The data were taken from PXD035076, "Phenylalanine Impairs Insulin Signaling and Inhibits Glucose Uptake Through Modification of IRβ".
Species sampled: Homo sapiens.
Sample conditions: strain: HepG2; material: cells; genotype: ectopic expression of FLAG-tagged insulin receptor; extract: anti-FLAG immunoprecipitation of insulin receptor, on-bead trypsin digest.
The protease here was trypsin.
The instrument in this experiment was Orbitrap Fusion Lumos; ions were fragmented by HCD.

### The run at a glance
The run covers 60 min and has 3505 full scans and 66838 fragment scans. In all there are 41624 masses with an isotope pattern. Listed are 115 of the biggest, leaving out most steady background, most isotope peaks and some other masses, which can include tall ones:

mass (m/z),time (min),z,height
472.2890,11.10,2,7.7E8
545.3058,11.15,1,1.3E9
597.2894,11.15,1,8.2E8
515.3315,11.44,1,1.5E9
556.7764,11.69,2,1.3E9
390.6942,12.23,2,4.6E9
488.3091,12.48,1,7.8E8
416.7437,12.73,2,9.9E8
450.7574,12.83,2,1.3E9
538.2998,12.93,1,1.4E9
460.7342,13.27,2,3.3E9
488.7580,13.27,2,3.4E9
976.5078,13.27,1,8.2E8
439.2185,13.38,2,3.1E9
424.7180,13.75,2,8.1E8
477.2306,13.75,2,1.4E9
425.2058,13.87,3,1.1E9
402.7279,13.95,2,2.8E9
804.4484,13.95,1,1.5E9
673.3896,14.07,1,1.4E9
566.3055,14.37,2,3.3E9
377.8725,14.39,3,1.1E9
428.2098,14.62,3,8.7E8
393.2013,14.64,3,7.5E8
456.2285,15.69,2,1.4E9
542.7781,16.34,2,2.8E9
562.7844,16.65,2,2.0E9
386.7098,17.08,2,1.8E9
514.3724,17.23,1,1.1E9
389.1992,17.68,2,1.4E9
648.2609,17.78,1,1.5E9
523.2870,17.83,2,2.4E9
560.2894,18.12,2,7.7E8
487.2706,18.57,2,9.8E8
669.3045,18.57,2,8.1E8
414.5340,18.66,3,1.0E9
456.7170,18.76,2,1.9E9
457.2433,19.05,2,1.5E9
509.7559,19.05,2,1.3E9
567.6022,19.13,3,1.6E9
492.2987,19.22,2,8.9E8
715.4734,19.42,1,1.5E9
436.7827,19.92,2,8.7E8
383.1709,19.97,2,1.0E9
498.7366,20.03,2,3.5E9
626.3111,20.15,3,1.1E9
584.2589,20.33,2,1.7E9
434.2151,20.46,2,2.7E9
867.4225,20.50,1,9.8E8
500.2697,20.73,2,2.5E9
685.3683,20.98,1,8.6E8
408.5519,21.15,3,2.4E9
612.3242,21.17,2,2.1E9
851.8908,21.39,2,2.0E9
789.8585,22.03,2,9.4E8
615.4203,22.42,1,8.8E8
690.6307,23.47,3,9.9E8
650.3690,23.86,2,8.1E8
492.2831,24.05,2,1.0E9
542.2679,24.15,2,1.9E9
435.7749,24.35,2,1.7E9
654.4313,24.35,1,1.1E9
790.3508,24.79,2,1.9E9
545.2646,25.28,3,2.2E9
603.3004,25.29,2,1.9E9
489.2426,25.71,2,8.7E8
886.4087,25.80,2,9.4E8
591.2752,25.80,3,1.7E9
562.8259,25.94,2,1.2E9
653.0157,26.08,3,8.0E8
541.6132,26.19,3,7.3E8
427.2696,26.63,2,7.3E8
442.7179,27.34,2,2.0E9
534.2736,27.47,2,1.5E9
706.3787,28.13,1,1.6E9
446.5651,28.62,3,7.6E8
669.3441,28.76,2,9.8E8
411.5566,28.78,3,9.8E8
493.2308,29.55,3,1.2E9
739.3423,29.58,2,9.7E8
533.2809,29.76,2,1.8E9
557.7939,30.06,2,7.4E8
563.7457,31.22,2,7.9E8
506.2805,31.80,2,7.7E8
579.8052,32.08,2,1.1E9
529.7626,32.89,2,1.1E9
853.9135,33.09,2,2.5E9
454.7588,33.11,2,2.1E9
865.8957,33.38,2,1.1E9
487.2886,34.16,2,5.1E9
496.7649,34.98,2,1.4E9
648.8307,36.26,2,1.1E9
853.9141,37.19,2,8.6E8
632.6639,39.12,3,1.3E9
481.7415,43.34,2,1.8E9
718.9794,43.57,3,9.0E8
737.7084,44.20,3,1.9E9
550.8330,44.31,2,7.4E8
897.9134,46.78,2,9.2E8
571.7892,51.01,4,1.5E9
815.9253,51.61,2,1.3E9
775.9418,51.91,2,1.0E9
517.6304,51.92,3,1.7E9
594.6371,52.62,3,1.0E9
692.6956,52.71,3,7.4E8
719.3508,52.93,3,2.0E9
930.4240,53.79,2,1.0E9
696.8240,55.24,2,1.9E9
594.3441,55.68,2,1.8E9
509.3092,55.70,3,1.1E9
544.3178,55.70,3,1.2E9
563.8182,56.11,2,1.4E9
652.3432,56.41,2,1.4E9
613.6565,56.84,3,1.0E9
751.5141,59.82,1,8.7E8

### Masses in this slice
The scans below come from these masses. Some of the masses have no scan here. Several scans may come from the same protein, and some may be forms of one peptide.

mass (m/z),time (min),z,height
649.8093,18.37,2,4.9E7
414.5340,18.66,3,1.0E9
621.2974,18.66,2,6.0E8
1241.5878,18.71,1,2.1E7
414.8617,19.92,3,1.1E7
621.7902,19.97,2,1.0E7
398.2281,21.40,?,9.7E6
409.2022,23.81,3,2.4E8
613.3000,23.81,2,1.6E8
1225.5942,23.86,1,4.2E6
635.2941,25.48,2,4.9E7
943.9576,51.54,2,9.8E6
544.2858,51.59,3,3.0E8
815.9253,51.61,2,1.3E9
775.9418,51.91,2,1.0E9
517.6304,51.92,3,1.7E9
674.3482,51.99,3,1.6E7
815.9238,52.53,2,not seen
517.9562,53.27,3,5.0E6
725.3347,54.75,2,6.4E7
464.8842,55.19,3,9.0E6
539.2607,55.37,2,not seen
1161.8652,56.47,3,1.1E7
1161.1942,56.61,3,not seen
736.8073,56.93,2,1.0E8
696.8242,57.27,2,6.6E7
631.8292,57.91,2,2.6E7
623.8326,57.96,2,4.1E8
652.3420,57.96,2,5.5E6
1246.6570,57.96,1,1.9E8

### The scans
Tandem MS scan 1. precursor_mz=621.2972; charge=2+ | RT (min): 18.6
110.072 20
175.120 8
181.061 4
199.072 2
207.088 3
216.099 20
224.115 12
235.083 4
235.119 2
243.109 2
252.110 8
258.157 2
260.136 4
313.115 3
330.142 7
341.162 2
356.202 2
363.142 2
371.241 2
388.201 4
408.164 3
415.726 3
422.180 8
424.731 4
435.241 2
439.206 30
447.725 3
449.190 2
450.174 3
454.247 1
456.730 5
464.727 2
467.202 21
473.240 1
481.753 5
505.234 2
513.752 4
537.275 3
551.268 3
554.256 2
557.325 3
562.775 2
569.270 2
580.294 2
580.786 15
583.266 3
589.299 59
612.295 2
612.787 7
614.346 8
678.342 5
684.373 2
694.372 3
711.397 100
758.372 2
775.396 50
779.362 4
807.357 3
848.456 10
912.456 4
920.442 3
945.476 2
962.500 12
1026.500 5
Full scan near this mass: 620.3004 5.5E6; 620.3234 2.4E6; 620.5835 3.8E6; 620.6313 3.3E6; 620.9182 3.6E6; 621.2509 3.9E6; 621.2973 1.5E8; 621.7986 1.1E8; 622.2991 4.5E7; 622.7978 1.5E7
Peak assignments: {"y6-64": 711.40, "parent-64^2": 589.30, "y6": 775.40, "a4": 439.21, "b4": 467.20, "H immonium": 110.07, "b2": 216.10, "y8-64": 962.50, "y7-64": 848.46, "y5-64": 614.35, "y1": 175.12, "b3": 330.14, "parent-17^2": 612.79, "y5": 678.34, "y7^2": 456.73, "y8": 1026.50, "y8-64^2": 481.75, "y7": 912.46, "y8^2": 513.75, "y7-64^2": 424.73, "a7": 779.36, "y6^2": 388.20, "b3-17": 313.12, "b4-17": 450.17, "b7": 807.36, "b8": 920.44, "y4-64": 557.33, "y3-64": 371.24, "parent-18^2": 612.30, "PGW internal": 341.16, "y2-64": 258.16, "b2-17": 199.07, "y3": 435.24, "y6-64^2": 356.20, "y9-17^2": 569.27, "y6-17": 758.37, "y8-17^2": 505.23, "b4-18": 449.19, "PGWL internal": 454.25}
Match: SQNHPGWLM(ox)R (prob. 0.99)
From: Insulin receptor (INSR, P06213)

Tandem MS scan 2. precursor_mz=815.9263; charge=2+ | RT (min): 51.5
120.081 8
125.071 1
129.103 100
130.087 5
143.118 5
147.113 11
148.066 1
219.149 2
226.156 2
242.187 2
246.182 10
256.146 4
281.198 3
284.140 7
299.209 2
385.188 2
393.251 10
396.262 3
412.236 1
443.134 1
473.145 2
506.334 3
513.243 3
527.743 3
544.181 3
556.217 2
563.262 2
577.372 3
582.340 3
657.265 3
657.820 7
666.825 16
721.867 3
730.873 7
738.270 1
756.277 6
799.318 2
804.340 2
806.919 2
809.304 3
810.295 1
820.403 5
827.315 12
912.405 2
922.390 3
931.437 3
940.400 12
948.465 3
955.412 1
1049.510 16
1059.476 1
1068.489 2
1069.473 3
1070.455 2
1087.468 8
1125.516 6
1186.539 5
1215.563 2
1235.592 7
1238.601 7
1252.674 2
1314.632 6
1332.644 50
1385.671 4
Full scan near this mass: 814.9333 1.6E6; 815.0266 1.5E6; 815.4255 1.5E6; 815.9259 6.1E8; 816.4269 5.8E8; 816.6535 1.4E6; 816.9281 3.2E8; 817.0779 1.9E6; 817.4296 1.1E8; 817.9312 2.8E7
Peak assignments: {"y1-18": 129.10, "y10": 1332.64, "y10^2": 666.83, "y8": 1049.51, "PWTQY(ph)A internal": 827.32, "y1": 147.11, "y3": 393.25, "y2": 246.18, "F immonium": 120.08, "y11^2": 730.87, "y10-18^2": 657.82, "PW internal": 284.14, "y9": 1235.59, "b10": 1238.60, "PWTQY(ph) internal": 756.28, "b9": 1125.52, "y10-18": 1314.63, "y1-17": 130.09, "y6": 820.40, "a2": 143.12, "PW-28 internal": 256.15, "b11": 1385.67, "TQY(ph)A internal": 544.18, "y11-18^2": 721.87, "y7-17": 931.44, "b4": 396.26, "y7": 948.47, "b8^2": 527.74, "y4": 506.33, "b3-18": 281.20, "PWTQ internal": 513.24, "y5": 577.37, "b5": 582.34, "PWT internal": 385.19, "b3": 299.21, "LK internal": 242.19, "b9^2": 563.26, "TQY(ph) internal": 473.15, "parent-18^2": 806.92, "KP internal": 226.16, "QY(ph)AI internal": 556.22, "KPW internal": 412.24, "QY(ph)A internal": 443.13}
Match: GLKPWTQY(ph)AIFVK (prob. 0.99)
From: Insulin receptor (INSR, P06213)

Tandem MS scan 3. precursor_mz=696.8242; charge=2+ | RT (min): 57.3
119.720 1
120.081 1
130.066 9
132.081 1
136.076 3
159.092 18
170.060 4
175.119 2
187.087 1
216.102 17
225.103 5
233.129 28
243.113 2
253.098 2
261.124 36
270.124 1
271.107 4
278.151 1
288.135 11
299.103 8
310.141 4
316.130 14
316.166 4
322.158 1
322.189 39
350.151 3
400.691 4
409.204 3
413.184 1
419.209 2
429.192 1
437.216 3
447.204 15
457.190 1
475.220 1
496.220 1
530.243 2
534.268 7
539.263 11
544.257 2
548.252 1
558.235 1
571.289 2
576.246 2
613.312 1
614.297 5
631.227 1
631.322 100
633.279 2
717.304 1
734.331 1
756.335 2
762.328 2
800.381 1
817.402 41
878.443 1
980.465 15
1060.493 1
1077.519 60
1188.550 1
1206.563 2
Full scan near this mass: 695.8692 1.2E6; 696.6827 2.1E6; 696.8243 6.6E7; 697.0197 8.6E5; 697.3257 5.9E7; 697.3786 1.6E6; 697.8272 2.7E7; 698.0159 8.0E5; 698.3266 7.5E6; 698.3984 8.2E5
Peak assignments: {"y5": 631.32, "y8": 1077.52, "y6": 817.40, "y2": 322.19, "PY internal": 261.12, "PY-28 internal": 233.13, "W immonium": 159.09, "PYW internal": 447.20, "y7": 980.47, "b2": 316.13, "a2": 288.14, "y8^2": 539.26, "y4": 534.27, "y5-17": 614.30, "y6-17^2": 400.69, "y5^2": 316.17, "PPD internal": 310.14, "Y immonium": 136.08, "y6^2": 409.20, "y3": 437.22, "YW internal": 350.15, "y1": 175.12, "PYWP internal": 544.26, "PYWPPD internal": 756.34, "y3-18": 419.21, "b5": 762.33, "y9": 1206.56, "b4": 576.25, "y9-18": 1188.55, "YW-28 internal": 322.16, "b3": 413.18, "y5-18": 613.31, "WPPD internal": 496.22, "a5": 734.33, "y6-17": 800.38, "a4": 548.25, "y8-17": 1060.49, "F immonium": 120.08, "b4-18": 558.24}
Match: WEPYWPPDFR (prob. 0.99)
From: Insulin receptor (INSR, P06213)

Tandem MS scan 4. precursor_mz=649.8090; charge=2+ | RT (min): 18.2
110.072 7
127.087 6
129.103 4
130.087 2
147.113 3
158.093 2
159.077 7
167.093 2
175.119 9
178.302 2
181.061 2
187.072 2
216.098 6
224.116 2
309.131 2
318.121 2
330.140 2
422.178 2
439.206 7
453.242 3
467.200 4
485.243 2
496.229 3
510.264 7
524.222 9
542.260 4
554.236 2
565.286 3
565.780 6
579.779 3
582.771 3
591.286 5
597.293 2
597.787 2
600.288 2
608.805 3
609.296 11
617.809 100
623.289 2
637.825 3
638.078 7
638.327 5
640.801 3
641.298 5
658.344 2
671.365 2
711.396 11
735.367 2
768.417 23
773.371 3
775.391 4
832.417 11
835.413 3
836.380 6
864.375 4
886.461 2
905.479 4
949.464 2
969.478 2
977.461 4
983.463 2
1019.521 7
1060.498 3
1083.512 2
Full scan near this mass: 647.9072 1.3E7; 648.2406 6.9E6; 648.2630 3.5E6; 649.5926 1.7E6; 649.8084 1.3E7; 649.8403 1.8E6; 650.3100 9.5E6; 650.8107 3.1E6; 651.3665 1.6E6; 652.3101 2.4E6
Peak assignments: {"parent-64^2": 617.81, "y6-64": 711.40, "b4": 524.22, "y1": 175.12, "y8-64^2": 510.26, "H immonium": 110.07, "y8-64": 1019.52, "b2": 216.10, "a7": 836.38, "parent-17^2": 641.30, "b7": 864.38, "y7-64": 905.48, "y8^2": 542.26, "b8": 977.46, "y6": 775.39, "parent-18^2": 640.80, "y7-64^2": 453.24, "a4": 496.23, "b9-64": 1060.50, "y7^2": 485.24, "y8": 1083.51, "b3": 330.14, "y1-17": 158.09, "b9-17^2": 554.24, "a8": 949.46, "y7": 969.48, "y9-17^2": 597.79}
Match: SQNH(cam)PGWLM(ox)R (prob. 0.35) / another sequence or form (prob. 0.65)
From: Insulin receptor (INSR, P06213), if the peptide is right

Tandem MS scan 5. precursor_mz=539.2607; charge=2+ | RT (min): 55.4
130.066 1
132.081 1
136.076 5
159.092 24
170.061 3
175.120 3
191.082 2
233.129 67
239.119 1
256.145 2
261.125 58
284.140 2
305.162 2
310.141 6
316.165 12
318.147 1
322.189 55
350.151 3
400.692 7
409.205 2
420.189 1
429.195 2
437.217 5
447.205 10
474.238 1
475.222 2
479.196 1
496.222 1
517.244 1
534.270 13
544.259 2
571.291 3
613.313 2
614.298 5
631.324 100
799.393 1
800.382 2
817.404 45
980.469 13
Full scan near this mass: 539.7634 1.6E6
Against scan 3, the neutral mass is about 315.13 Da lighter. Shared peaks include scan 3's y2, y3, y4, y5, y5^2, y6, y6^2 and y7. Moved by the same mass: scan 3's b4 to 261.13 (b2 here), b5 to 447.21 (b3 here).
Peak assignments: {"y5": 631.32, "a2": 233.13, "b2": 261.13, "y2": 322.19, "y6": 817.40, "W immonium": 159.09, "y7": 980.47, "y4": 534.27, "y5^2": 316.17, "b3": 447.21, "y6-17^2": 400.69, "PPD internal": 310.14, "y5-17": 614.30, "Y immonium": 136.08, "y3": 437.22, "y1": 175.12, "YW internal": 350.15, "b4": 544.26, "y5-18": 613.31, "y6-17": 800.38, "b3-18": 429.20, "WP-28 internal": 256.15, "WP internal": 284.14, "y6^2": 409.21, "y2-17": 305.16, "WPPD internal": 496.22, "y4-17": 517.24, "y6-18": 799.39, "y3-17": 420.19}
Match: PYWPPDFR (prob. 0.99)
From: Insulin receptor (INSR, P06213)

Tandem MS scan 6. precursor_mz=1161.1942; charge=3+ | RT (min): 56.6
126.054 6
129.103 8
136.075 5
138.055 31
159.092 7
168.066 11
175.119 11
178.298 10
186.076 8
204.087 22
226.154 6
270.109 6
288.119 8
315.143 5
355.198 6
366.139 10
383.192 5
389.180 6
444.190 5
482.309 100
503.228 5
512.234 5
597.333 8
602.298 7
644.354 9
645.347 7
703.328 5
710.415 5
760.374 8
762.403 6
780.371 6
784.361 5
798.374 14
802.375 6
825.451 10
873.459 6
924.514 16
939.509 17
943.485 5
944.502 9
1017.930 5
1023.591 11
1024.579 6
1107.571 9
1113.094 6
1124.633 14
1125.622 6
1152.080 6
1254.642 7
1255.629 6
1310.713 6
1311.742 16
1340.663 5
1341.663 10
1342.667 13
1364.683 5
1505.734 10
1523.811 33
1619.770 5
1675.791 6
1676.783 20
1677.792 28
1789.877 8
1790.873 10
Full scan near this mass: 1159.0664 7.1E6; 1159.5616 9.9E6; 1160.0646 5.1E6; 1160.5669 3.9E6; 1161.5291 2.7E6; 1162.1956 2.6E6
Peak assignments: {"y4": 482.31, "y8": 924.51, "y10": 1124.63, "y9": 1023.59, "y1": 175.12, "y7": 825.45, "y5": 597.33, "PYQNV internal": 602.30, "W immonium": 159.09, "y11": 1310.71, "PYQ internal": 389.18, "b7": 802.38, "b7-18": 784.36, "Y immonium": 136.08, "PYQN internal": 503.23, "y6": 710.42}
Match: EAPYQNVTEFDGQDAC(cam)GSNSWTVVDIDPPLR with an M+1 precursor (prob. 0.65) / EAPYQNVTEFDGQDAC(cam)GSN(deam)SWTVVDIDPPLR (prob. 0.15) / EAPYQNVTEFDGQ(deam)DAC(cam)GSNSWTVVDIDPPLR (prob. 0.05) / another sequence or form (prob. 0.15)
From: Insulin receptor (INSR, P06213)

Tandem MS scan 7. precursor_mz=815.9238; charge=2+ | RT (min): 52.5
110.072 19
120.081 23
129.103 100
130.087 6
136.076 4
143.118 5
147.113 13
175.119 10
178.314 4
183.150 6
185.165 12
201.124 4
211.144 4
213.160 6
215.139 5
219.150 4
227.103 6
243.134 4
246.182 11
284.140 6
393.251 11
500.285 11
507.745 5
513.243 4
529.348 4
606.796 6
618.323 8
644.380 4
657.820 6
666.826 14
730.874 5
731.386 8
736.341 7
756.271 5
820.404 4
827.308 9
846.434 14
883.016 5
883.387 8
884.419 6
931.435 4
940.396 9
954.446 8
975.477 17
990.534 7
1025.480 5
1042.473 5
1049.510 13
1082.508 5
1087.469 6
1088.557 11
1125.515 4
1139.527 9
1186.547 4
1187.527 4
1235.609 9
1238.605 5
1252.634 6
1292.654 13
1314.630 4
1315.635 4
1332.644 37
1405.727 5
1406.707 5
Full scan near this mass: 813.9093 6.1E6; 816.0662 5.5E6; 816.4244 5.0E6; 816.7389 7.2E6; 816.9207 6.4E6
Same precursor as scan 2. The peaks in common include scan 2's y1, y2, y3, y6, y8, y10, y10^2 and y11^2.
Peak assignments: {"y1-18": 129.10, "y10": 1332.64, "F immonium": 120.08, "y10^2": 666.83, "y8": 1049.51, "y1": 147.11, "y2": 246.18, "y3": 393.25, "y10-18^2": 657.82, "y1-17": 130.09, "a2": 143.12, "b10": 1238.61, "y11^2": 730.87, "Y immonium": 136.08, "y10-18 M+1": 1315.64, "y6": 820.40, "b9": 1125.52, "y10-18": 1314.63, "y7-17": 931.44}
Match: GLKPWTQY(ph)AIFVK (prob. 0.99)
From: Insulin receptor (INSR, P06213)

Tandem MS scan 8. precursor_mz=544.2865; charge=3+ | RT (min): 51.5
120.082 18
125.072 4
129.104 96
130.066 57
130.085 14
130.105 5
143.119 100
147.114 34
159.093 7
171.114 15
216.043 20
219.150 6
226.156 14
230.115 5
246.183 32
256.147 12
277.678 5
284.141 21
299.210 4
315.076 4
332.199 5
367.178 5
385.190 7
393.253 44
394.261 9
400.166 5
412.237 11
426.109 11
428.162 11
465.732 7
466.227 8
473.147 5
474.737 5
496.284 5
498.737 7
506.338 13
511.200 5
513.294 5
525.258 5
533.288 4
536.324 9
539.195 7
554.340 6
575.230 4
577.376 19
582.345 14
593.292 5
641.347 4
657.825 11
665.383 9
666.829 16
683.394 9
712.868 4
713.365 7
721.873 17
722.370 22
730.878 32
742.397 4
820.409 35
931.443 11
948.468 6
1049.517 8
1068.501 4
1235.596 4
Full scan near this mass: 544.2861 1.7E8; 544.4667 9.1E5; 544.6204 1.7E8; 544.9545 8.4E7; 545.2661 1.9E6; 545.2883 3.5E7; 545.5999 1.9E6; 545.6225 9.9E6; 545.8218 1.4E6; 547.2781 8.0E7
Same neutral mass as scan 2, in a different charge state and at about the same time. Recurring here: that scan's y4, y5, y6, y7, y8, y9, y10^2 and y11^2.
Peak assignments: {"a2": 143.12, "y1-18": 129.10, "y3": 393.25, "y6": 820.41, "y1": 147.11, "y11^2": 730.88, "y2": 246.18, "y11-17^2": 722.37, "PW internal": 284.14, "Y(ph) immonium": 216.04, "y5": 577.38, "F immonium": 120.08, "y11-18^2": 721.87, "y10^2": 666.83, "b2": 171.11, "b5": 582.35, "y1-17": 130.09, "KP internal": 226.16, "y4": 506.34, "PW-28 internal": 256.15, "y7-17": 931.44, "KPW internal": 412.24, "Y(ph)AI internal": 428.16, "y10-18^2": 657.83, "b6": 683.39, "b6-18": 665.38, "y7-17^2": 466.23, "y8": 1049.52, "PWT internal": 385.19, "W immonium": 159.09, "y7": 948.47, "TQ internal": 230.12, "y1-18 M+1": 130.11, "AIF internal": 332.20, "y8^2": 525.26, "y7^2": 474.74, "PWT-18 internal": 367.18, "TQY(ph) internal": 473.15, "Y(ph)AIF internal": 575.23, "y9": 1235.60, "b3": 299.21, "Y(ph)A internal": 315.08}
Match: GLKPWTQY(ph)AIFVK (prob. 0.99)
From: Insulin receptor (INSR, P06213)

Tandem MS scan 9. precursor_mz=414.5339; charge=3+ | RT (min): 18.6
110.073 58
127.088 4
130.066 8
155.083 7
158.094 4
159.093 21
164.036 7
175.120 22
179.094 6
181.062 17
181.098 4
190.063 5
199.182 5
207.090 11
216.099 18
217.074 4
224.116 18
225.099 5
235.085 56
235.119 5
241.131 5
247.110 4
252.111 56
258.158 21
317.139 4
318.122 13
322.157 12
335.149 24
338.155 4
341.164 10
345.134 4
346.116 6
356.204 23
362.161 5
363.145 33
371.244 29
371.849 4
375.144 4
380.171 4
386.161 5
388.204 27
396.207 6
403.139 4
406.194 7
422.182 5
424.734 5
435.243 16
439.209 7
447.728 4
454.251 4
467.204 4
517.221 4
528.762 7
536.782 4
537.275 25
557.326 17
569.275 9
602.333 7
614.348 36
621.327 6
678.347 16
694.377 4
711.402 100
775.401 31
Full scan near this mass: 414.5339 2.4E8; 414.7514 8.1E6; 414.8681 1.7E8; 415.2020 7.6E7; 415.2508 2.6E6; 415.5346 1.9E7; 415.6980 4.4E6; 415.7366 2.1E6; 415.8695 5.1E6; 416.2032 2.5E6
The same neutral mass as scan 1, in a different charge state and at about the same time. The peaks in common include scan 1's b2, b4, y1, y3, y5, y6 and y6^2.
Peak assignments: {"y6-64": 711.40, "H immonium": 110.07, "y5-64": 614.35, "y6": 775.40, "y3-64": 371.24, "y6^2": 388.20, "y6-64^2": 356.20, "y1": 175.12, "W immonium": 159.09, "y2-64": 258.16, "b2": 216.10, "y4-64": 557.33, "y3": 435.24, "y5": 678.35, "y2": 322.16, "PGW internal": 341.16, "y9-17^2": 569.28, "a4": 439.21, "y4": 621.33, "b4-18^2": 225.10, "QNH internal": 380.17, "y1-17": 158.09, "b4": 467.20, "PGWL internal": 454.25}
Match: SQNHPGWLM(ox)R (prob. 0.99)
From: Insulin receptor (INSR, P06213)

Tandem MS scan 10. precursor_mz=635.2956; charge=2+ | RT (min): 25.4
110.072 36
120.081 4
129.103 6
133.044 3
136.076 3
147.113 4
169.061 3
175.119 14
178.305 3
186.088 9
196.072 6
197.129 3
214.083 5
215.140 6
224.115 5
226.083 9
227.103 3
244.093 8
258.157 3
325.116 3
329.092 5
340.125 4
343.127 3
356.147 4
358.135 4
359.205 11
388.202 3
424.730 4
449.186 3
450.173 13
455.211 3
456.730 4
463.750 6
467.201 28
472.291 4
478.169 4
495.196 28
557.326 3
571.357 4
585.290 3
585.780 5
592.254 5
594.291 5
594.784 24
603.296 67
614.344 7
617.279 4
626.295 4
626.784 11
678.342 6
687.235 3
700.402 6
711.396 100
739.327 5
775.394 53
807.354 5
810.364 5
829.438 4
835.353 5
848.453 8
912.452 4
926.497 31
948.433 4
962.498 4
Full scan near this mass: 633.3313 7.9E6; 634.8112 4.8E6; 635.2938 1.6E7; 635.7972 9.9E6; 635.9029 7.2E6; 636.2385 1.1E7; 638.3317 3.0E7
Compared with scan 9, the neutral mass is about 28.00 Da heavier. The peaks in common include that scan's y1, y5, y6 and y6^2. Moved by the same mass: scan 9's b2 to 244.09, b4 to 495.20.
Peak assignments: {"y6-64": 711.40, "parent-64^2": 603.30, "y6": 775.39, "H immonium": 110.07, "a4": 467.20, "b4": 495.20, "y1": 175.12, "parent-17^2": 626.78, "b2-18": 226.08, "y7-64": 848.45, "b2": 244.09, "y5-64": 614.34, "y5": 678.34, "a7": 807.35, "b5": 592.25, "b7": 835.35, "y7-64^2": 424.73, "b4-17": 478.17, "y7": 912.45, "y8-64": 962.50, "b3-18": 340.13, "b3": 358.14, "b8": 948.43, "y7^2": 456.73, "parent-18^2": 626.30, "y6^2": 388.20, "y2-64": 258.16}
Match: (fo)-SQNHPGWLM(ox)R (prob. 0.85) / another sequence or form (prob. 0.15)
From: Insulin receptor (INSR, P06213)

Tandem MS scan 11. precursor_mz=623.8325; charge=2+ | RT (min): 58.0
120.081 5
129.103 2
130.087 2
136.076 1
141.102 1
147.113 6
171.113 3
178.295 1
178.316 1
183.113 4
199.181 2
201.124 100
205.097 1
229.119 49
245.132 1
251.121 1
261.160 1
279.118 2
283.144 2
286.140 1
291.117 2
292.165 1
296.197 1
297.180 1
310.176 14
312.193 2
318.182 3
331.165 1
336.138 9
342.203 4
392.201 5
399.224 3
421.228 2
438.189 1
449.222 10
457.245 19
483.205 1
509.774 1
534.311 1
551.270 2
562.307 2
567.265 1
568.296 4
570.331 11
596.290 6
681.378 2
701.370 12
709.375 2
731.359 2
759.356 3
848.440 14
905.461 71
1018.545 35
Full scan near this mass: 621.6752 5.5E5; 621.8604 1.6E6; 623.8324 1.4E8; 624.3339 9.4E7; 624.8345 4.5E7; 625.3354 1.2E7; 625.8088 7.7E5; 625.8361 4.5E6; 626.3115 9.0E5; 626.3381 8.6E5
Peak assignments: {"a2": 201.12, "y7": 905.46, "b2": 229.12, "y8": 1018.55, "y3": 457.25, "y2": 310.18, "y6": 848.44, "y5": 701.37, "y4": 570.33, "LGFM internal": 449.22, "GFM internal": 336.14, "y1": 147.11, "F immonium": 120.08, "FML internal": 392.20, "b3": 342.20, "b4": 399.22, "LGF internal": 318.18, "LG internal": 171.11, "y1-17": 130.09, "y1-18": 129.10, "FM internal": 279.12, "y2-18": 292.17, "ML internal": 245.13, "LF internal": 261.16, "y8^2": 509.77, "FM-28 internal": 251.12, "Y immonium": 136.08, "GF internal": 205.10}
Match: DLLGFMLFYK (prob. 0.99)
From: Insulin receptor (INSR, P06213)

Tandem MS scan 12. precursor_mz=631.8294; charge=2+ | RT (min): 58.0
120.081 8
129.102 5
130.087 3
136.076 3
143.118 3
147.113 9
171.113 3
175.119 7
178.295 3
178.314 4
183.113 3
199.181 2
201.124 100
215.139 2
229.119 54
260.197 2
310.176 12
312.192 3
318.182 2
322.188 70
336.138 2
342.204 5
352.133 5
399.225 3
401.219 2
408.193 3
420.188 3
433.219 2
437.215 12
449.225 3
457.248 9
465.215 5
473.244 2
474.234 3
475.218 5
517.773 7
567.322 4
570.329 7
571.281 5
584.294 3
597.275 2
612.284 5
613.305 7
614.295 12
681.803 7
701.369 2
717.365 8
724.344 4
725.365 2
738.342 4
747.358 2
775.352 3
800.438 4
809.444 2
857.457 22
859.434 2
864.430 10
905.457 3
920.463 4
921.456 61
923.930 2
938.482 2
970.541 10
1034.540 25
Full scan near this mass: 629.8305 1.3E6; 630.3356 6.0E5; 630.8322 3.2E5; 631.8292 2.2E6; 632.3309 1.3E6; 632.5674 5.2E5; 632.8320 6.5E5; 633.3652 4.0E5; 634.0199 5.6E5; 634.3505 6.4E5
Against scan 11, this peptide measures about 15.99 Da heavier. Shared peaks include scan 11's b2, b3, b4, y1, y2, y3 and y4. Shifted by that mass, divided by the ion's charge: scan 11's y5 to 717.37, y6 to 864.43, y7 to 921.46, y8 to 1034.54, y8^2 to 517.77.
Peak assignments: {"a2": 201.12, "y7": 921.46, "b2": 229.12, "y8": 1034.54, "y7-64": 857.46, "y2": 310.18, "y6": 864.43, "y8-64": 970.54, "y3": 457.25, "y1": 147.11, "F immonium": 120.08, "y5": 717.37, "y4": 570.33, "y8^2": 517.77, "LGFM(ox) internal": 465.22, "b3": 342.20, "GFM(ox) internal": 352.13, "y1-18": 129.10, "y6-64": 800.44, "y1-17": 130.09, "Y immonium": 136.08, "LG internal": 171.11, "FM(ox)L internal": 408.19, "LG-28 internal": 143.12, "b4": 399.23, "LGF internal": 318.18}
Match: DLLGFM(ox)LFYK (prob. 0.99)
From: Insulin receptor (INSR, P06213)

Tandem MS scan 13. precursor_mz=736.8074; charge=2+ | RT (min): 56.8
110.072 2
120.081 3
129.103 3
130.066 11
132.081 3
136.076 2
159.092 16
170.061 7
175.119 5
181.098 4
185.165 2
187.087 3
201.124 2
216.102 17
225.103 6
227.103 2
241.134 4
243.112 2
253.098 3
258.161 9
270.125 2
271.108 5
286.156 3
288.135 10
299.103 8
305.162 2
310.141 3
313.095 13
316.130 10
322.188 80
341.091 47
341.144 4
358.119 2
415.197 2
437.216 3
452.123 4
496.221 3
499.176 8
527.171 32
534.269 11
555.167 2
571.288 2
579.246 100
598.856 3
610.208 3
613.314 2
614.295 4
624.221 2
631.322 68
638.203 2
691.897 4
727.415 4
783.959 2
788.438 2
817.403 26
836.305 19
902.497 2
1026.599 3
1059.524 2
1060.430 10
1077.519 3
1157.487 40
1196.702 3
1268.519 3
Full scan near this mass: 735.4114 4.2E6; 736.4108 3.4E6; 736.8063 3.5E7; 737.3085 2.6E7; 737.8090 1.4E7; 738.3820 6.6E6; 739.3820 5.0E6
Relative to scan 3, this peptide measures about 79.97 Da heavier. The peaks in common include scan 3's b2, y1, y2, y3, y4, y5 and y6. Shifted by that mass, divided by the ion's charge: scan 3's y7 to 1060.43, y8 to 1157.49, y8^2 to 579.25.
Peak assignments: {"y8^2": 579.25, "y2": 322.19, "y5": 631.32, "PY(ph) internal": 341.09, "y8": 1157.49, "PY(ph)W internal": 527.17, "y6": 817.40, "PY(ph)WPPD internal": 836.31, "W immonium": 159.09, "PY(ph)-28 internal": 313.10, "y4": 534.27, "a2": 288.14, "y7": 1060.43, "b2": 316.13, "y1": 175.12, "y5-17": 614.30, "PPD internal": 310.14, "y3": 437.22, "WPPD internal": 496.22, "F immonium": 120.08, "y9-18": 1268.52, "PY(ph)WP internal": 624.22, "y5-18": 613.31, "EP internal": 227.10, "y2-17": 305.16, "b4-18": 638.20, "Y immonium": 136.08}
Match: WEPY(ph)WPPDFR (prob. 0.99)
From: Insulin receptor (INSR, P06213)

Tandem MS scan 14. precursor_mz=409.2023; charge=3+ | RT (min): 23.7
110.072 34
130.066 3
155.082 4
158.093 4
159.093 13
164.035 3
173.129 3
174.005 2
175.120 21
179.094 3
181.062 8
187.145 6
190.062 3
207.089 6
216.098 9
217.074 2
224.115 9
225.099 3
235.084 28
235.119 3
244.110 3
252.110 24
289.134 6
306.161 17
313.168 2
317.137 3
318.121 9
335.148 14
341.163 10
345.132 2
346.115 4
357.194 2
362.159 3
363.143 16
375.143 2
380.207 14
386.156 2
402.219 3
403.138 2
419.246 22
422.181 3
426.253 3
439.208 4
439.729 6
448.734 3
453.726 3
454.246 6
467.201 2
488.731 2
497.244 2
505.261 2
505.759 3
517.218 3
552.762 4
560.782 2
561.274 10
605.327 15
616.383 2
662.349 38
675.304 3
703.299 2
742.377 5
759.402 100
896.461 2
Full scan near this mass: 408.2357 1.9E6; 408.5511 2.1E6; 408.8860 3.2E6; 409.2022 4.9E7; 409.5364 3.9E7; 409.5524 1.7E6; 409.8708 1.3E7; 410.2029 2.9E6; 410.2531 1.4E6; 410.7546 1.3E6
Against scan 1, this peptide measures about 15.99 Da lighter. Shared peaks include that scan's b2, b4 and y1. Shifted by that mass, divided by the ion's charge: that scan's y3 to 419.25, y5 to 662.35, y6 to 759.40, y6^2 to 380.21, y7 to 896.46.
Peak assignments: {"y6": 759.40, "y5": 662.35, "H immonium": 110.07, "NH internal": 252.11, "y3": 419.25, "y1": 175.12, "y2": 306.16, "y4": 605.33, "y6^2": 380.21, "W immonium": 159.09, "y9-17^2": 561.27, "PGW internal": 341.16, "NH-28 internal": 224.12, "b2": 216.10, "y2-17": 289.13, "PGWL internal": 454.25, "y6-17": 742.38, "PG internal": 155.08, "a4": 439.21, "y1-17": 158.09, "y3-17": 402.22, "GW internal": 244.11, "y8^2": 505.76, "y7^2": 448.73, "b4-18^2": 225.10, "HP internal": 235.12, "y8-17^2": 497.24, "b4": 467.20, "GWL internal": 357.19, "y7": 896.46}
Match: SQNHPGWLMR (prob. 0.99)
From: Insulin receptor (INSR, P06213)

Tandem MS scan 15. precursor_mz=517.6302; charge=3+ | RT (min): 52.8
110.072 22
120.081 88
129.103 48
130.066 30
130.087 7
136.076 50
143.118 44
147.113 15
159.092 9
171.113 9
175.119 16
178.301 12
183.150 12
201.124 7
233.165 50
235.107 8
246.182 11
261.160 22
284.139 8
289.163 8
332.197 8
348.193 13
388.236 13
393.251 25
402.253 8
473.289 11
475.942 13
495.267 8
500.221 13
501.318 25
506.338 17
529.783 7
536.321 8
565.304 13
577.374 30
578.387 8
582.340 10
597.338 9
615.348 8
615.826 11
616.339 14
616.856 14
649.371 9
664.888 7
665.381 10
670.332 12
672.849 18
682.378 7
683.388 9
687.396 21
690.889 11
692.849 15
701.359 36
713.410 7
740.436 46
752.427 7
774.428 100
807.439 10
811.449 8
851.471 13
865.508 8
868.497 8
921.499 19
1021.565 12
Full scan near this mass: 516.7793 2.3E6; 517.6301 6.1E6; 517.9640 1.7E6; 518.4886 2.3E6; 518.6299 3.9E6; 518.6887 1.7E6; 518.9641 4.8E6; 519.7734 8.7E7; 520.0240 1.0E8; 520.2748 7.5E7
Compared with scan 7, this peptide measures about 79.96 Da lighter. The peaks in common include that scan's y1, y2 and y3. Moved by the same mass, divided by the ion's charge: that scan's y6 to 740.44, y11^2 to 690.89.
Peak assignments: {"F immonium": 120.08, "Y immonium": 136.08, "y1-18": 129.10, "y6": 740.44, "a2": 143.12, "y5": 577.37, "y3": 393.25, "y4": 506.34, "y1": 147.11, "YAI internal": 348.19, "y7-17": 851.47, "y2": 246.18, "y11^2": 690.89, "b6-18": 665.38, "b5": 582.34, "W immonium": 159.09, "b6": 683.39, "b2": 171.11, "y7": 868.50, "b7": 811.45, "AIF internal": 332.20, "y1-17": 130.09, "y11-17^2": 682.38}
Match: GLKPWTQYAIFVK (prob. 0.99)
From: Insulin receptor (INSR, P06213)

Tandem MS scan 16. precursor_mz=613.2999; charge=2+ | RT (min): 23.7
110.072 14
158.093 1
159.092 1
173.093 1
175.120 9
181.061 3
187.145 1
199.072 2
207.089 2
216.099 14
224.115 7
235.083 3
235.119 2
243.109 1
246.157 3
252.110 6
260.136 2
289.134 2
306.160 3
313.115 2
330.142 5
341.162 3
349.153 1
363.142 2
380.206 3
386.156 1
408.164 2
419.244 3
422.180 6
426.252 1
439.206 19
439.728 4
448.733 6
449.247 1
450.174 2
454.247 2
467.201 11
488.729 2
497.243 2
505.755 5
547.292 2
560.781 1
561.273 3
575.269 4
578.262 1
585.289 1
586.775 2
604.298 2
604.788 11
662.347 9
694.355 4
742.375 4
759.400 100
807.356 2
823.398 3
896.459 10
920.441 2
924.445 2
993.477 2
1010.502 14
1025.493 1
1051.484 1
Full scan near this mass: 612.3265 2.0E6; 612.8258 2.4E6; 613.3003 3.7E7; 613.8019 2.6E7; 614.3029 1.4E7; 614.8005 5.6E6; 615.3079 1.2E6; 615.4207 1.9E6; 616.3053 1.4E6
Same neutral mass as scan 14, at another charge and at about the same time. The peaks in common include scan 14's y2, y3, y5, y6, y6^2, y7, y7^2 and y8^2.
Peak assignments: {"y6": 759.40, "a4": 439.21, "H immonium": 110.07, "y8": 1010.50, "b2": 216.10, "parent-17^2": 604.79, "b4": 467.20, "y7": 896.46, "y5": 662.35, "y1": 175.12, "NH-28 internal": 224.12, "y7^2": 448.73, "NH internal": 252.11, "b3": 330.14, "y8^2": 505.76, "y6-17": 742.38, "y3": 419.24, "PGW internal": 341.16, "y9-17^2": 561.27, "y6^2": 380.21, "y2": 306.16, "b8": 920.44, "PGWL internal": 454.25, "b3-17": 313.12, "parent-18^2": 604.30, "b4-17": 450.17, "y8-17": 993.48, "y2-17": 289.13, "b7": 807.36, "y8-17^2": 497.24, "b2-17": 199.07, "HP internal": 235.12, "b9": 1051.48, "W immonium": 159.09, "y1-17": 158.09, "PGWLM internal": 585.29, "QN internal": 243.11}
Match: SQNHPGWLMR (prob. 0.99)
From: Insulin receptor (INSR, P06213)
Another precursor seems to contribute: EATTEFSVDAR (2+), giving y2 246.16, y6 694.36, y7 823.40, y8 924.45, y9 1025.49

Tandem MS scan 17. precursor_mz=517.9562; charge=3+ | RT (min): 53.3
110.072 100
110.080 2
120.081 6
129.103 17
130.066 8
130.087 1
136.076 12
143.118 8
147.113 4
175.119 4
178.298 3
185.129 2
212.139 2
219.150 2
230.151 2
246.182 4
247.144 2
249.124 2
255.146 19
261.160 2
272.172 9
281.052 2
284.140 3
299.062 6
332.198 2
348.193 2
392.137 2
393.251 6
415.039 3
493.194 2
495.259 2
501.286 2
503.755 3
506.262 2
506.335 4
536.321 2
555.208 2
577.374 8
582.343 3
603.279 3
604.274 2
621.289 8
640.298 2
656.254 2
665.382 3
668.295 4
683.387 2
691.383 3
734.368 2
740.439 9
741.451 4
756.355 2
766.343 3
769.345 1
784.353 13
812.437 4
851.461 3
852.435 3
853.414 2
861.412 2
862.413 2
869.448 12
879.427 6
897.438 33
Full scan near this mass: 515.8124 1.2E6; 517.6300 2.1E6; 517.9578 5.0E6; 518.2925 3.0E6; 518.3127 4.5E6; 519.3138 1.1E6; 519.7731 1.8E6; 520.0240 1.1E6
Against scan 15, this peptide measures about 0.98 Da heavier. Recurring here: scan 15's b5, b6, y1, y2, y3, y4, y5 and y6. Moved by the same mass, divided by the ion's charge: that scan's b7 to 812.44, y11^2 to 691.38.
Peak assignments: {"y1-18": 129.10, "Y immonium": 136.08, "y6": 740.44, "a2": 143.12, "y5": 577.37, "F immonium": 120.08, "y3": 393.25, "y4": 506.34, "y1": 147.11, "b7": 812.44, "y2": 246.18, "b6-18": 665.38, "y11^2": 691.38, "b5": 582.34, "AIF internal": 332.20, "b6": 683.39, "YAIF internal": 495.26, "YAI internal": 348.19, "y1-17": 130.09}
Match: GLKPWTQ(deam)YAIFVK (prob. 0.99)
From: Insulin receptor (INSR, P06213)

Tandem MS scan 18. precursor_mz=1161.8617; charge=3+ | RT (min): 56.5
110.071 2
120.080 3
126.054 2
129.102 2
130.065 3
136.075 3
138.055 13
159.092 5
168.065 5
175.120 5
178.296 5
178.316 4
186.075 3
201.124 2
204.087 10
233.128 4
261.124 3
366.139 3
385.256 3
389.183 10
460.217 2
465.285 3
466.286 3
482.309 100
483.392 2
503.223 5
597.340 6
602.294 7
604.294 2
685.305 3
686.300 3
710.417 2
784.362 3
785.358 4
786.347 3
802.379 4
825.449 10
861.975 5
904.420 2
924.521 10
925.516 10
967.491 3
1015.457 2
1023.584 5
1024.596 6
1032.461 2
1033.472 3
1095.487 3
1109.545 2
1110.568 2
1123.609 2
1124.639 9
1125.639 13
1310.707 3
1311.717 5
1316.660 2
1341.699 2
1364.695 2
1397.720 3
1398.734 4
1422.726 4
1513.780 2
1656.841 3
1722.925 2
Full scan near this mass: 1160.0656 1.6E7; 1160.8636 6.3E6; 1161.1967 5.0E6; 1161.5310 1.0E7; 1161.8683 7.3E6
Peak assignments: {"y4": 482.31, "y10 M+1": 1125.64, "y7": 825.45, "y8": 924.52, "PYQ internal": 389.18, "y10": 1124.64, "PYQNV internal": 602.29, "y5": 597.34, "y9 M+1": 1024.60, "PYQN internal": 503.22, "W immonium": 159.09, "y1": 175.12, "y9": 1023.58, "y11 M+1": 1311.72, "b7-17": 785.36, "b7": 802.38, "y12 M+1": 1398.73, "PY-28 internal": 233.13, "b7-18": 784.36, "b6-18": 685.31, "F immonium": 120.08, "y15": 1656.84, "y11": 1310.71, "y12": 1397.72, "y4-17": 465.29, "PY internal": 261.12, "Y immonium": 136.08, "b9 M+1": 1033.47, "y3": 385.26, "b9": 1032.46, "APYQ internal": 460.22, "y6": 710.42, "VT internal": 201.12}
Match: EAPYQNVTEFDGQDAC(cam)GSN(deam)SWTVVDIDPPLR with an M+2 precursor (prob. 0.65) / EAPYQNVTEFDGQDAC(cam)GSNSWTVVDIDPPLR with an M+3 precursor (prob. 0.15) / another sequence or form (prob. 0.20)
From: Insulin receptor (INSR, P06213)

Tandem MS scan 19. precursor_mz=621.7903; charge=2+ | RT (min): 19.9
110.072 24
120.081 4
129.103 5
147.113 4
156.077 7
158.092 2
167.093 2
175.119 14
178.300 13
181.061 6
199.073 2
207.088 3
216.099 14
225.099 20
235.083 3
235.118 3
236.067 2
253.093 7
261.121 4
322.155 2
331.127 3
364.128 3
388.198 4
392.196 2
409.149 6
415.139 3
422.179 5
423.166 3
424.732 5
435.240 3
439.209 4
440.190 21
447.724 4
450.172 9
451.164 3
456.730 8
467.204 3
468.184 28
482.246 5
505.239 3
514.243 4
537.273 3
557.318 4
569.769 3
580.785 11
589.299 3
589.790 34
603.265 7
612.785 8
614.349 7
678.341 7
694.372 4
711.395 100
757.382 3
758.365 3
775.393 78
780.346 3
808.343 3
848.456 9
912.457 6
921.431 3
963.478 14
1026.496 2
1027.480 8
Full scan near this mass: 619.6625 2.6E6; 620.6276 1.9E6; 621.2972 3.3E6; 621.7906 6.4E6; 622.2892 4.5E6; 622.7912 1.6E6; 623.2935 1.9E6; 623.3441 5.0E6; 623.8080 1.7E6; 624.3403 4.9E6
Relative to scan 9, this peptide measures about 0.99 Da heavier. The peaks in common include that scan's b2, y1, y2, y3, y5, y6 and y6^2. Shifted by that mass: scan 9's b4 to 468.18.
Peak assignments: {"y6-64": 711.40, "y6": 775.39, "parent-64^2": 589.79, "b4": 468.18, "H immonium": 110.07, "a4": 440.19, "N(deam)H-28 internal": 225.10, "b2": 216.10, "y1": 175.12, "y8-64": 963.48, "b4-18": 450.17, "y7-64": 848.46, "y8": 1027.48, "y7^2": 456.73, "parent-18^2": 612.79, "N(deam)H internal": 253.09, "y5": 678.34, "y7": 912.46, "y7-64^2": 424.73, "y8-64^2": 482.25, "y8^2": 514.24, "y6^2": 388.20, "y4-64": 557.32, "b3": 331.13, "y6-17": 758.37, "HP internal": 235.12, "b7": 808.34, "a7": 780.35, "b8": 921.43, "y3": 435.24, "y1-17": 158.09, "y2": 322.16, "b2-17": 199.07}
Match: SQN(deam)HPGWLM(ox)R (prob. 0.99)
From: Insulin receptor (INSR, P06213)

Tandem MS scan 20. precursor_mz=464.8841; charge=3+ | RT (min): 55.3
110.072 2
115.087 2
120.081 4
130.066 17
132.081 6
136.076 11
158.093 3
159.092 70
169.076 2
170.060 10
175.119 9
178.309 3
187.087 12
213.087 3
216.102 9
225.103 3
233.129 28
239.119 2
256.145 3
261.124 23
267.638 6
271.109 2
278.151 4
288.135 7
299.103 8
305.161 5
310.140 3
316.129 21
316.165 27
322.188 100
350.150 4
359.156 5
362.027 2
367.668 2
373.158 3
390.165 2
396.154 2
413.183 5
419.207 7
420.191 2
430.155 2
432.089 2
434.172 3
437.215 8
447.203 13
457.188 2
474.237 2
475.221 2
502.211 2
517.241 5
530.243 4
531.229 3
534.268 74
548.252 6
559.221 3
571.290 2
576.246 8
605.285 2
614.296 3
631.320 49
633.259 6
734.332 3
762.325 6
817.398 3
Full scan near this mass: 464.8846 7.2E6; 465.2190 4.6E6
The same neutral mass as scan 3, at another charge, but 2 min earlier. Recurring here: that scan's b5, y1, y2, y3, y4, y5, y5^2 and y6.
Peak assignments: {"y2": 322.19, "y4": 534.27, "W immonium": 159.09, "y5": 631.32, "PY-28 internal": 233.13, "y5^2": 316.17, "PY internal": 261.12, "b2": 316.13, "PYW internal": 447.20, "Y immonium": 136.08, "y1": 175.12, "y3": 437.22, "b4": 576.25, "y3-18": 419.21, "a2": 288.14, "y4^2": 267.64, "b5": 762.33, "a4": 548.25, "b3": 413.18, "y4-17": 517.24, "y2-17": 305.16, "YW internal": 350.15, "F immonium": 120.08, "PPD internal": 310.14, "y5-17": 614.30, "PD internal": 213.09, "a5": 734.33, "y6": 817.40, "y1-17": 158.09, "EPY internal": 390.17, "y3-17": 420.19}
Match: WEPYWPPDFR (prob. 0.99)
From: Insulin receptor (INSR, P06213)

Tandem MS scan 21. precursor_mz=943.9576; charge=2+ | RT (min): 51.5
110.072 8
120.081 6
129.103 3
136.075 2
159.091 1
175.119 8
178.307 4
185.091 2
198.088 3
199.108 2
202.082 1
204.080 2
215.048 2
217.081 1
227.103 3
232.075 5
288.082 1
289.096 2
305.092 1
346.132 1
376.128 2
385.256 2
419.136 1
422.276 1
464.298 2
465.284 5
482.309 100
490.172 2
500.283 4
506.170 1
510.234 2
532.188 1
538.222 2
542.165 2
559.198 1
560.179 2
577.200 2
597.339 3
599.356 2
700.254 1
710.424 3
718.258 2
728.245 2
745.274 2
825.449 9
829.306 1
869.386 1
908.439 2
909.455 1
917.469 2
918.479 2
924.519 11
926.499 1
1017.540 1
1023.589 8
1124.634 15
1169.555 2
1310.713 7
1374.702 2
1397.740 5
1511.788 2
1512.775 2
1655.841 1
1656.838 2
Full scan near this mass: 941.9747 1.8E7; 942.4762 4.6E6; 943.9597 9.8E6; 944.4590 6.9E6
Peak assignments: {"y4": 482.31, "y10": 1124.63, "y8": 924.52, "y7": 825.45, "y1": 175.12, "y9": 1023.59, "y11": 1310.71, "b2": 232.08, "y12": 1397.74, "y4-17": 465.28, "y5": 597.34, "y6": 710.42, "y3": 385.26, "b3": 289.10, "y15 M+1": 1656.84, "y13": 1511.79, "b6-17": 560.18, "y4-18": 464.30, "b6": 577.20, "b5": 490.17, "b4": 376.13, "b7-18": 745.27, "a2": 204.08, "y16^2": 908.44, "C(cam)GS internal": 305.09, "C(cam)GSN internal": 419.14, "W immonium": 159.09, "y15": 1655.84, "b6-18": 559.20, "SN internal": 202.08}
Match: AC(cam)GSNSWTVVDIDPPLR (prob. 0.99)
From: Insulin receptor (INSR, P06213)

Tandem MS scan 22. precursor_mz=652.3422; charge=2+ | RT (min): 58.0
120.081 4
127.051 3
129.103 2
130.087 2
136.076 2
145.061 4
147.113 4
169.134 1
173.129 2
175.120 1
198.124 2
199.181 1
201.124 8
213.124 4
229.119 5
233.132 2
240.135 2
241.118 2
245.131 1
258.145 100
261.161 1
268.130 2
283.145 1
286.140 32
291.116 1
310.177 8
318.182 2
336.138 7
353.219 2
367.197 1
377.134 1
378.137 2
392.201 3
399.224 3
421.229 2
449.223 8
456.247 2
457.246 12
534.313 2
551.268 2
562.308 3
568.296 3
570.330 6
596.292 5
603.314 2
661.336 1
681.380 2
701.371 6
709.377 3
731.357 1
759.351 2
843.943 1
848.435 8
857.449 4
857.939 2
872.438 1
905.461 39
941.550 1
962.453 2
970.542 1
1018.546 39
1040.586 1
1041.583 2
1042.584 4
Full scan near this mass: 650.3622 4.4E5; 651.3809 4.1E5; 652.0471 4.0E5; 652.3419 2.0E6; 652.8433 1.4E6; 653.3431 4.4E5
Peak assignments: {"a2": 258.15, "y8": 1018.55, "y7": 905.46, "b2": 286.14, "y3": 457.25, "y2": 310.18, "LGFM internal": 449.22, "y6": 848.44, "GFM internal": 336.14, "y4": 570.33, "y5": 701.37, "a1": 145.06, "y1": 147.11, "F immonium": 120.08, "b3": 399.22, "FML internal": 392.20, "b4": 456.25, "y1-18": 129.10, "LGF internal": 318.18, "b5": 603.31, "b2-18": 268.13, "y1-17": 130.09, "Y immonium": 136.08, "LF internal": 261.16, "ML internal": 245.13}
Match: D(cam)LLGFMLFYK (prob. 0.45) / (cam)-DLLGFMLFYK (prob. 0.30) / another sequence or form (prob. 0.25)
From: Insulin receptor (INSR, P06213), if the peptide is right

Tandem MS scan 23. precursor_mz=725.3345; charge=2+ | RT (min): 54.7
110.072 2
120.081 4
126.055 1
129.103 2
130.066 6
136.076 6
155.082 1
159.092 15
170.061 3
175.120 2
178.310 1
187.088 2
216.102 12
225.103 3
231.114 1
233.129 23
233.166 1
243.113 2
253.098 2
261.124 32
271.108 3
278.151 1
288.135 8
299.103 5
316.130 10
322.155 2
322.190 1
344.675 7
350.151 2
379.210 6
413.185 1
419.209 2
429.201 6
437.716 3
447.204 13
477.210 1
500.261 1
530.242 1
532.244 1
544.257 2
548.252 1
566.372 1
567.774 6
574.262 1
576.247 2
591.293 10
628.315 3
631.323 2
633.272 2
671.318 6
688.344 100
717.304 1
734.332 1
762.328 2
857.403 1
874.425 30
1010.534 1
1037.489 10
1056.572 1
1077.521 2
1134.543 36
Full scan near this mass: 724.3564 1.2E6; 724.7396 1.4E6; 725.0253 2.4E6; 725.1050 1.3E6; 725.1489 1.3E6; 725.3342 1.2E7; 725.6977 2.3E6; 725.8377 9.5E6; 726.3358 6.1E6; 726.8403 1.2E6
Against scan 3, the neutral mass is about 57.02 Da heavier. Recurring here: scan 3's b2, b3, b4, b5, y1 and y2. Shifted by that mass, divided by the ion's charge: scan 3's y4 to 591.29, y5 to 688.34, y5^2 to 344.68, y6 to 874.43, y6^2 to 437.72.
Peak assignments: {"y5": 688.34, "y8": 1134.54, "PY internal": 261.12, "y6": 874.43, "PY-28 internal": 233.13, "W immonium": 159.09, "PYW internal": 447.20, "b2": 316.13, "y4": 591.29, "y7": 1037.49, "a2": 288.14, "y5^2": 344.68, "y5-17": 671.32, "Y immonium": 136.08, "y8^2": 567.77, "y6-17^2": 429.20, "F immonium": 120.08, "y6^2": 437.72, "YW internal": 350.15, "y1": 175.12, "b5": 762.33, "PYWP internal": 544.26, "b4": 576.25, "YW-28 internal": 322.16, "y2": 322.19, "y6-17": 857.40, "a4": 548.25, "b3": 413.19, "y4-17": 574.26, "a5": 734.33, "y3-17": 477.21}
Match: WEPYWPPD(cam)FR (prob. 0.70) / another sequence or form (prob. 0.30)
From: Insulin receptor (INSR, P06213), if the peptide is right

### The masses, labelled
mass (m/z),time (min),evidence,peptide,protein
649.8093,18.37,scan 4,SQNH(cam)PGWLM(ox)R (only a guess),"INSR, if the peptide is right"
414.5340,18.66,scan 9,SQNHPGWLM(ox)R,INSR
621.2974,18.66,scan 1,SQNHPGWLM(ox)R,INSR
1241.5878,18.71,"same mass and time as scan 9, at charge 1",SQNHPGWLM(ox)R,INSR
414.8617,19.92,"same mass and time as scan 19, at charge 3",SQN(deam)HPGWLM(ox)R,INSR
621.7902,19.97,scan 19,SQN(deam)HPGWLM(ox)R,INSR
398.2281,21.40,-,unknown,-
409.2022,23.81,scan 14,SQNHPGWLMR,INSR
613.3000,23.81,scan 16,SQNHPGWLMR,INSR
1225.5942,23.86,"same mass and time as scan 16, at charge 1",SQNHPGWLMR,INSR
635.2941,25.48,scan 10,(fo)-SQNHPGWLM(ox)R,INSR
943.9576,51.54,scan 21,AC(cam)GSNSWTVVDIDPPLR,INSR
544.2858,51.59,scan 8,GLKPWTQY(ph)AIFVK,INSR
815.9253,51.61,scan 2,GLKPWTQY(ph)AIFVK,INSR
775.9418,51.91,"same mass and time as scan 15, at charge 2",GLKPWTQYAIFVK,INSR
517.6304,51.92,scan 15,GLKPWTQYAIFVK,INSR
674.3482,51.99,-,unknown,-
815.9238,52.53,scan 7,GLKPWTQY(ph)AIFVK,INSR
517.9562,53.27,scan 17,GLKPWTQ(deam)YAIFVK,INSR
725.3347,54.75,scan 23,WEPYWPPD(cam)FR (uncertain),"INSR, if the peptide is right"
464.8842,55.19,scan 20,WEPYWPPDFR,INSR
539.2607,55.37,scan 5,PYWPPDFR,INSR
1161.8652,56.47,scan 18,EAPYQNVTEFDGQDAC(cam)GSN(deam)SWTVVDIDPPLR with an M+2 precursor (uncertain),INSR
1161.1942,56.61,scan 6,EAPYQNVTEFDGQDAC(cam)GSNSWTVVDIDPPLR with an M+1 precursor (modification uncertain),INSR
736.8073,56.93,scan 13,WEPY(ph)WPPDFR,INSR
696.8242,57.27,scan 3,WEPYWPPDFR,INSR
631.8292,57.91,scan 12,DLLGFM(ox)LFYK,INSR
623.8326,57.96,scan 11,DLLGFMLFYK,INSR
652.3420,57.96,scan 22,D(cam)LLGFMLFYK (only a guess),"INSR, if the peptide is right"
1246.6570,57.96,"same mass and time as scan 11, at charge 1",DLLGFMLFYK,INSR

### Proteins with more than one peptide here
- Scans 1, 2, 3, 5, 6, 7, 8, 9, 10, 11, 12, 13, 14, 15, 16, 17, 18, 19, 20 and 21: 7 peptides of Insulin receptor (INSR, P06213). These scans cover residues 516-566 and 572-594 of its 1382 residues. Scans 4, 22 and 23 may belong here too.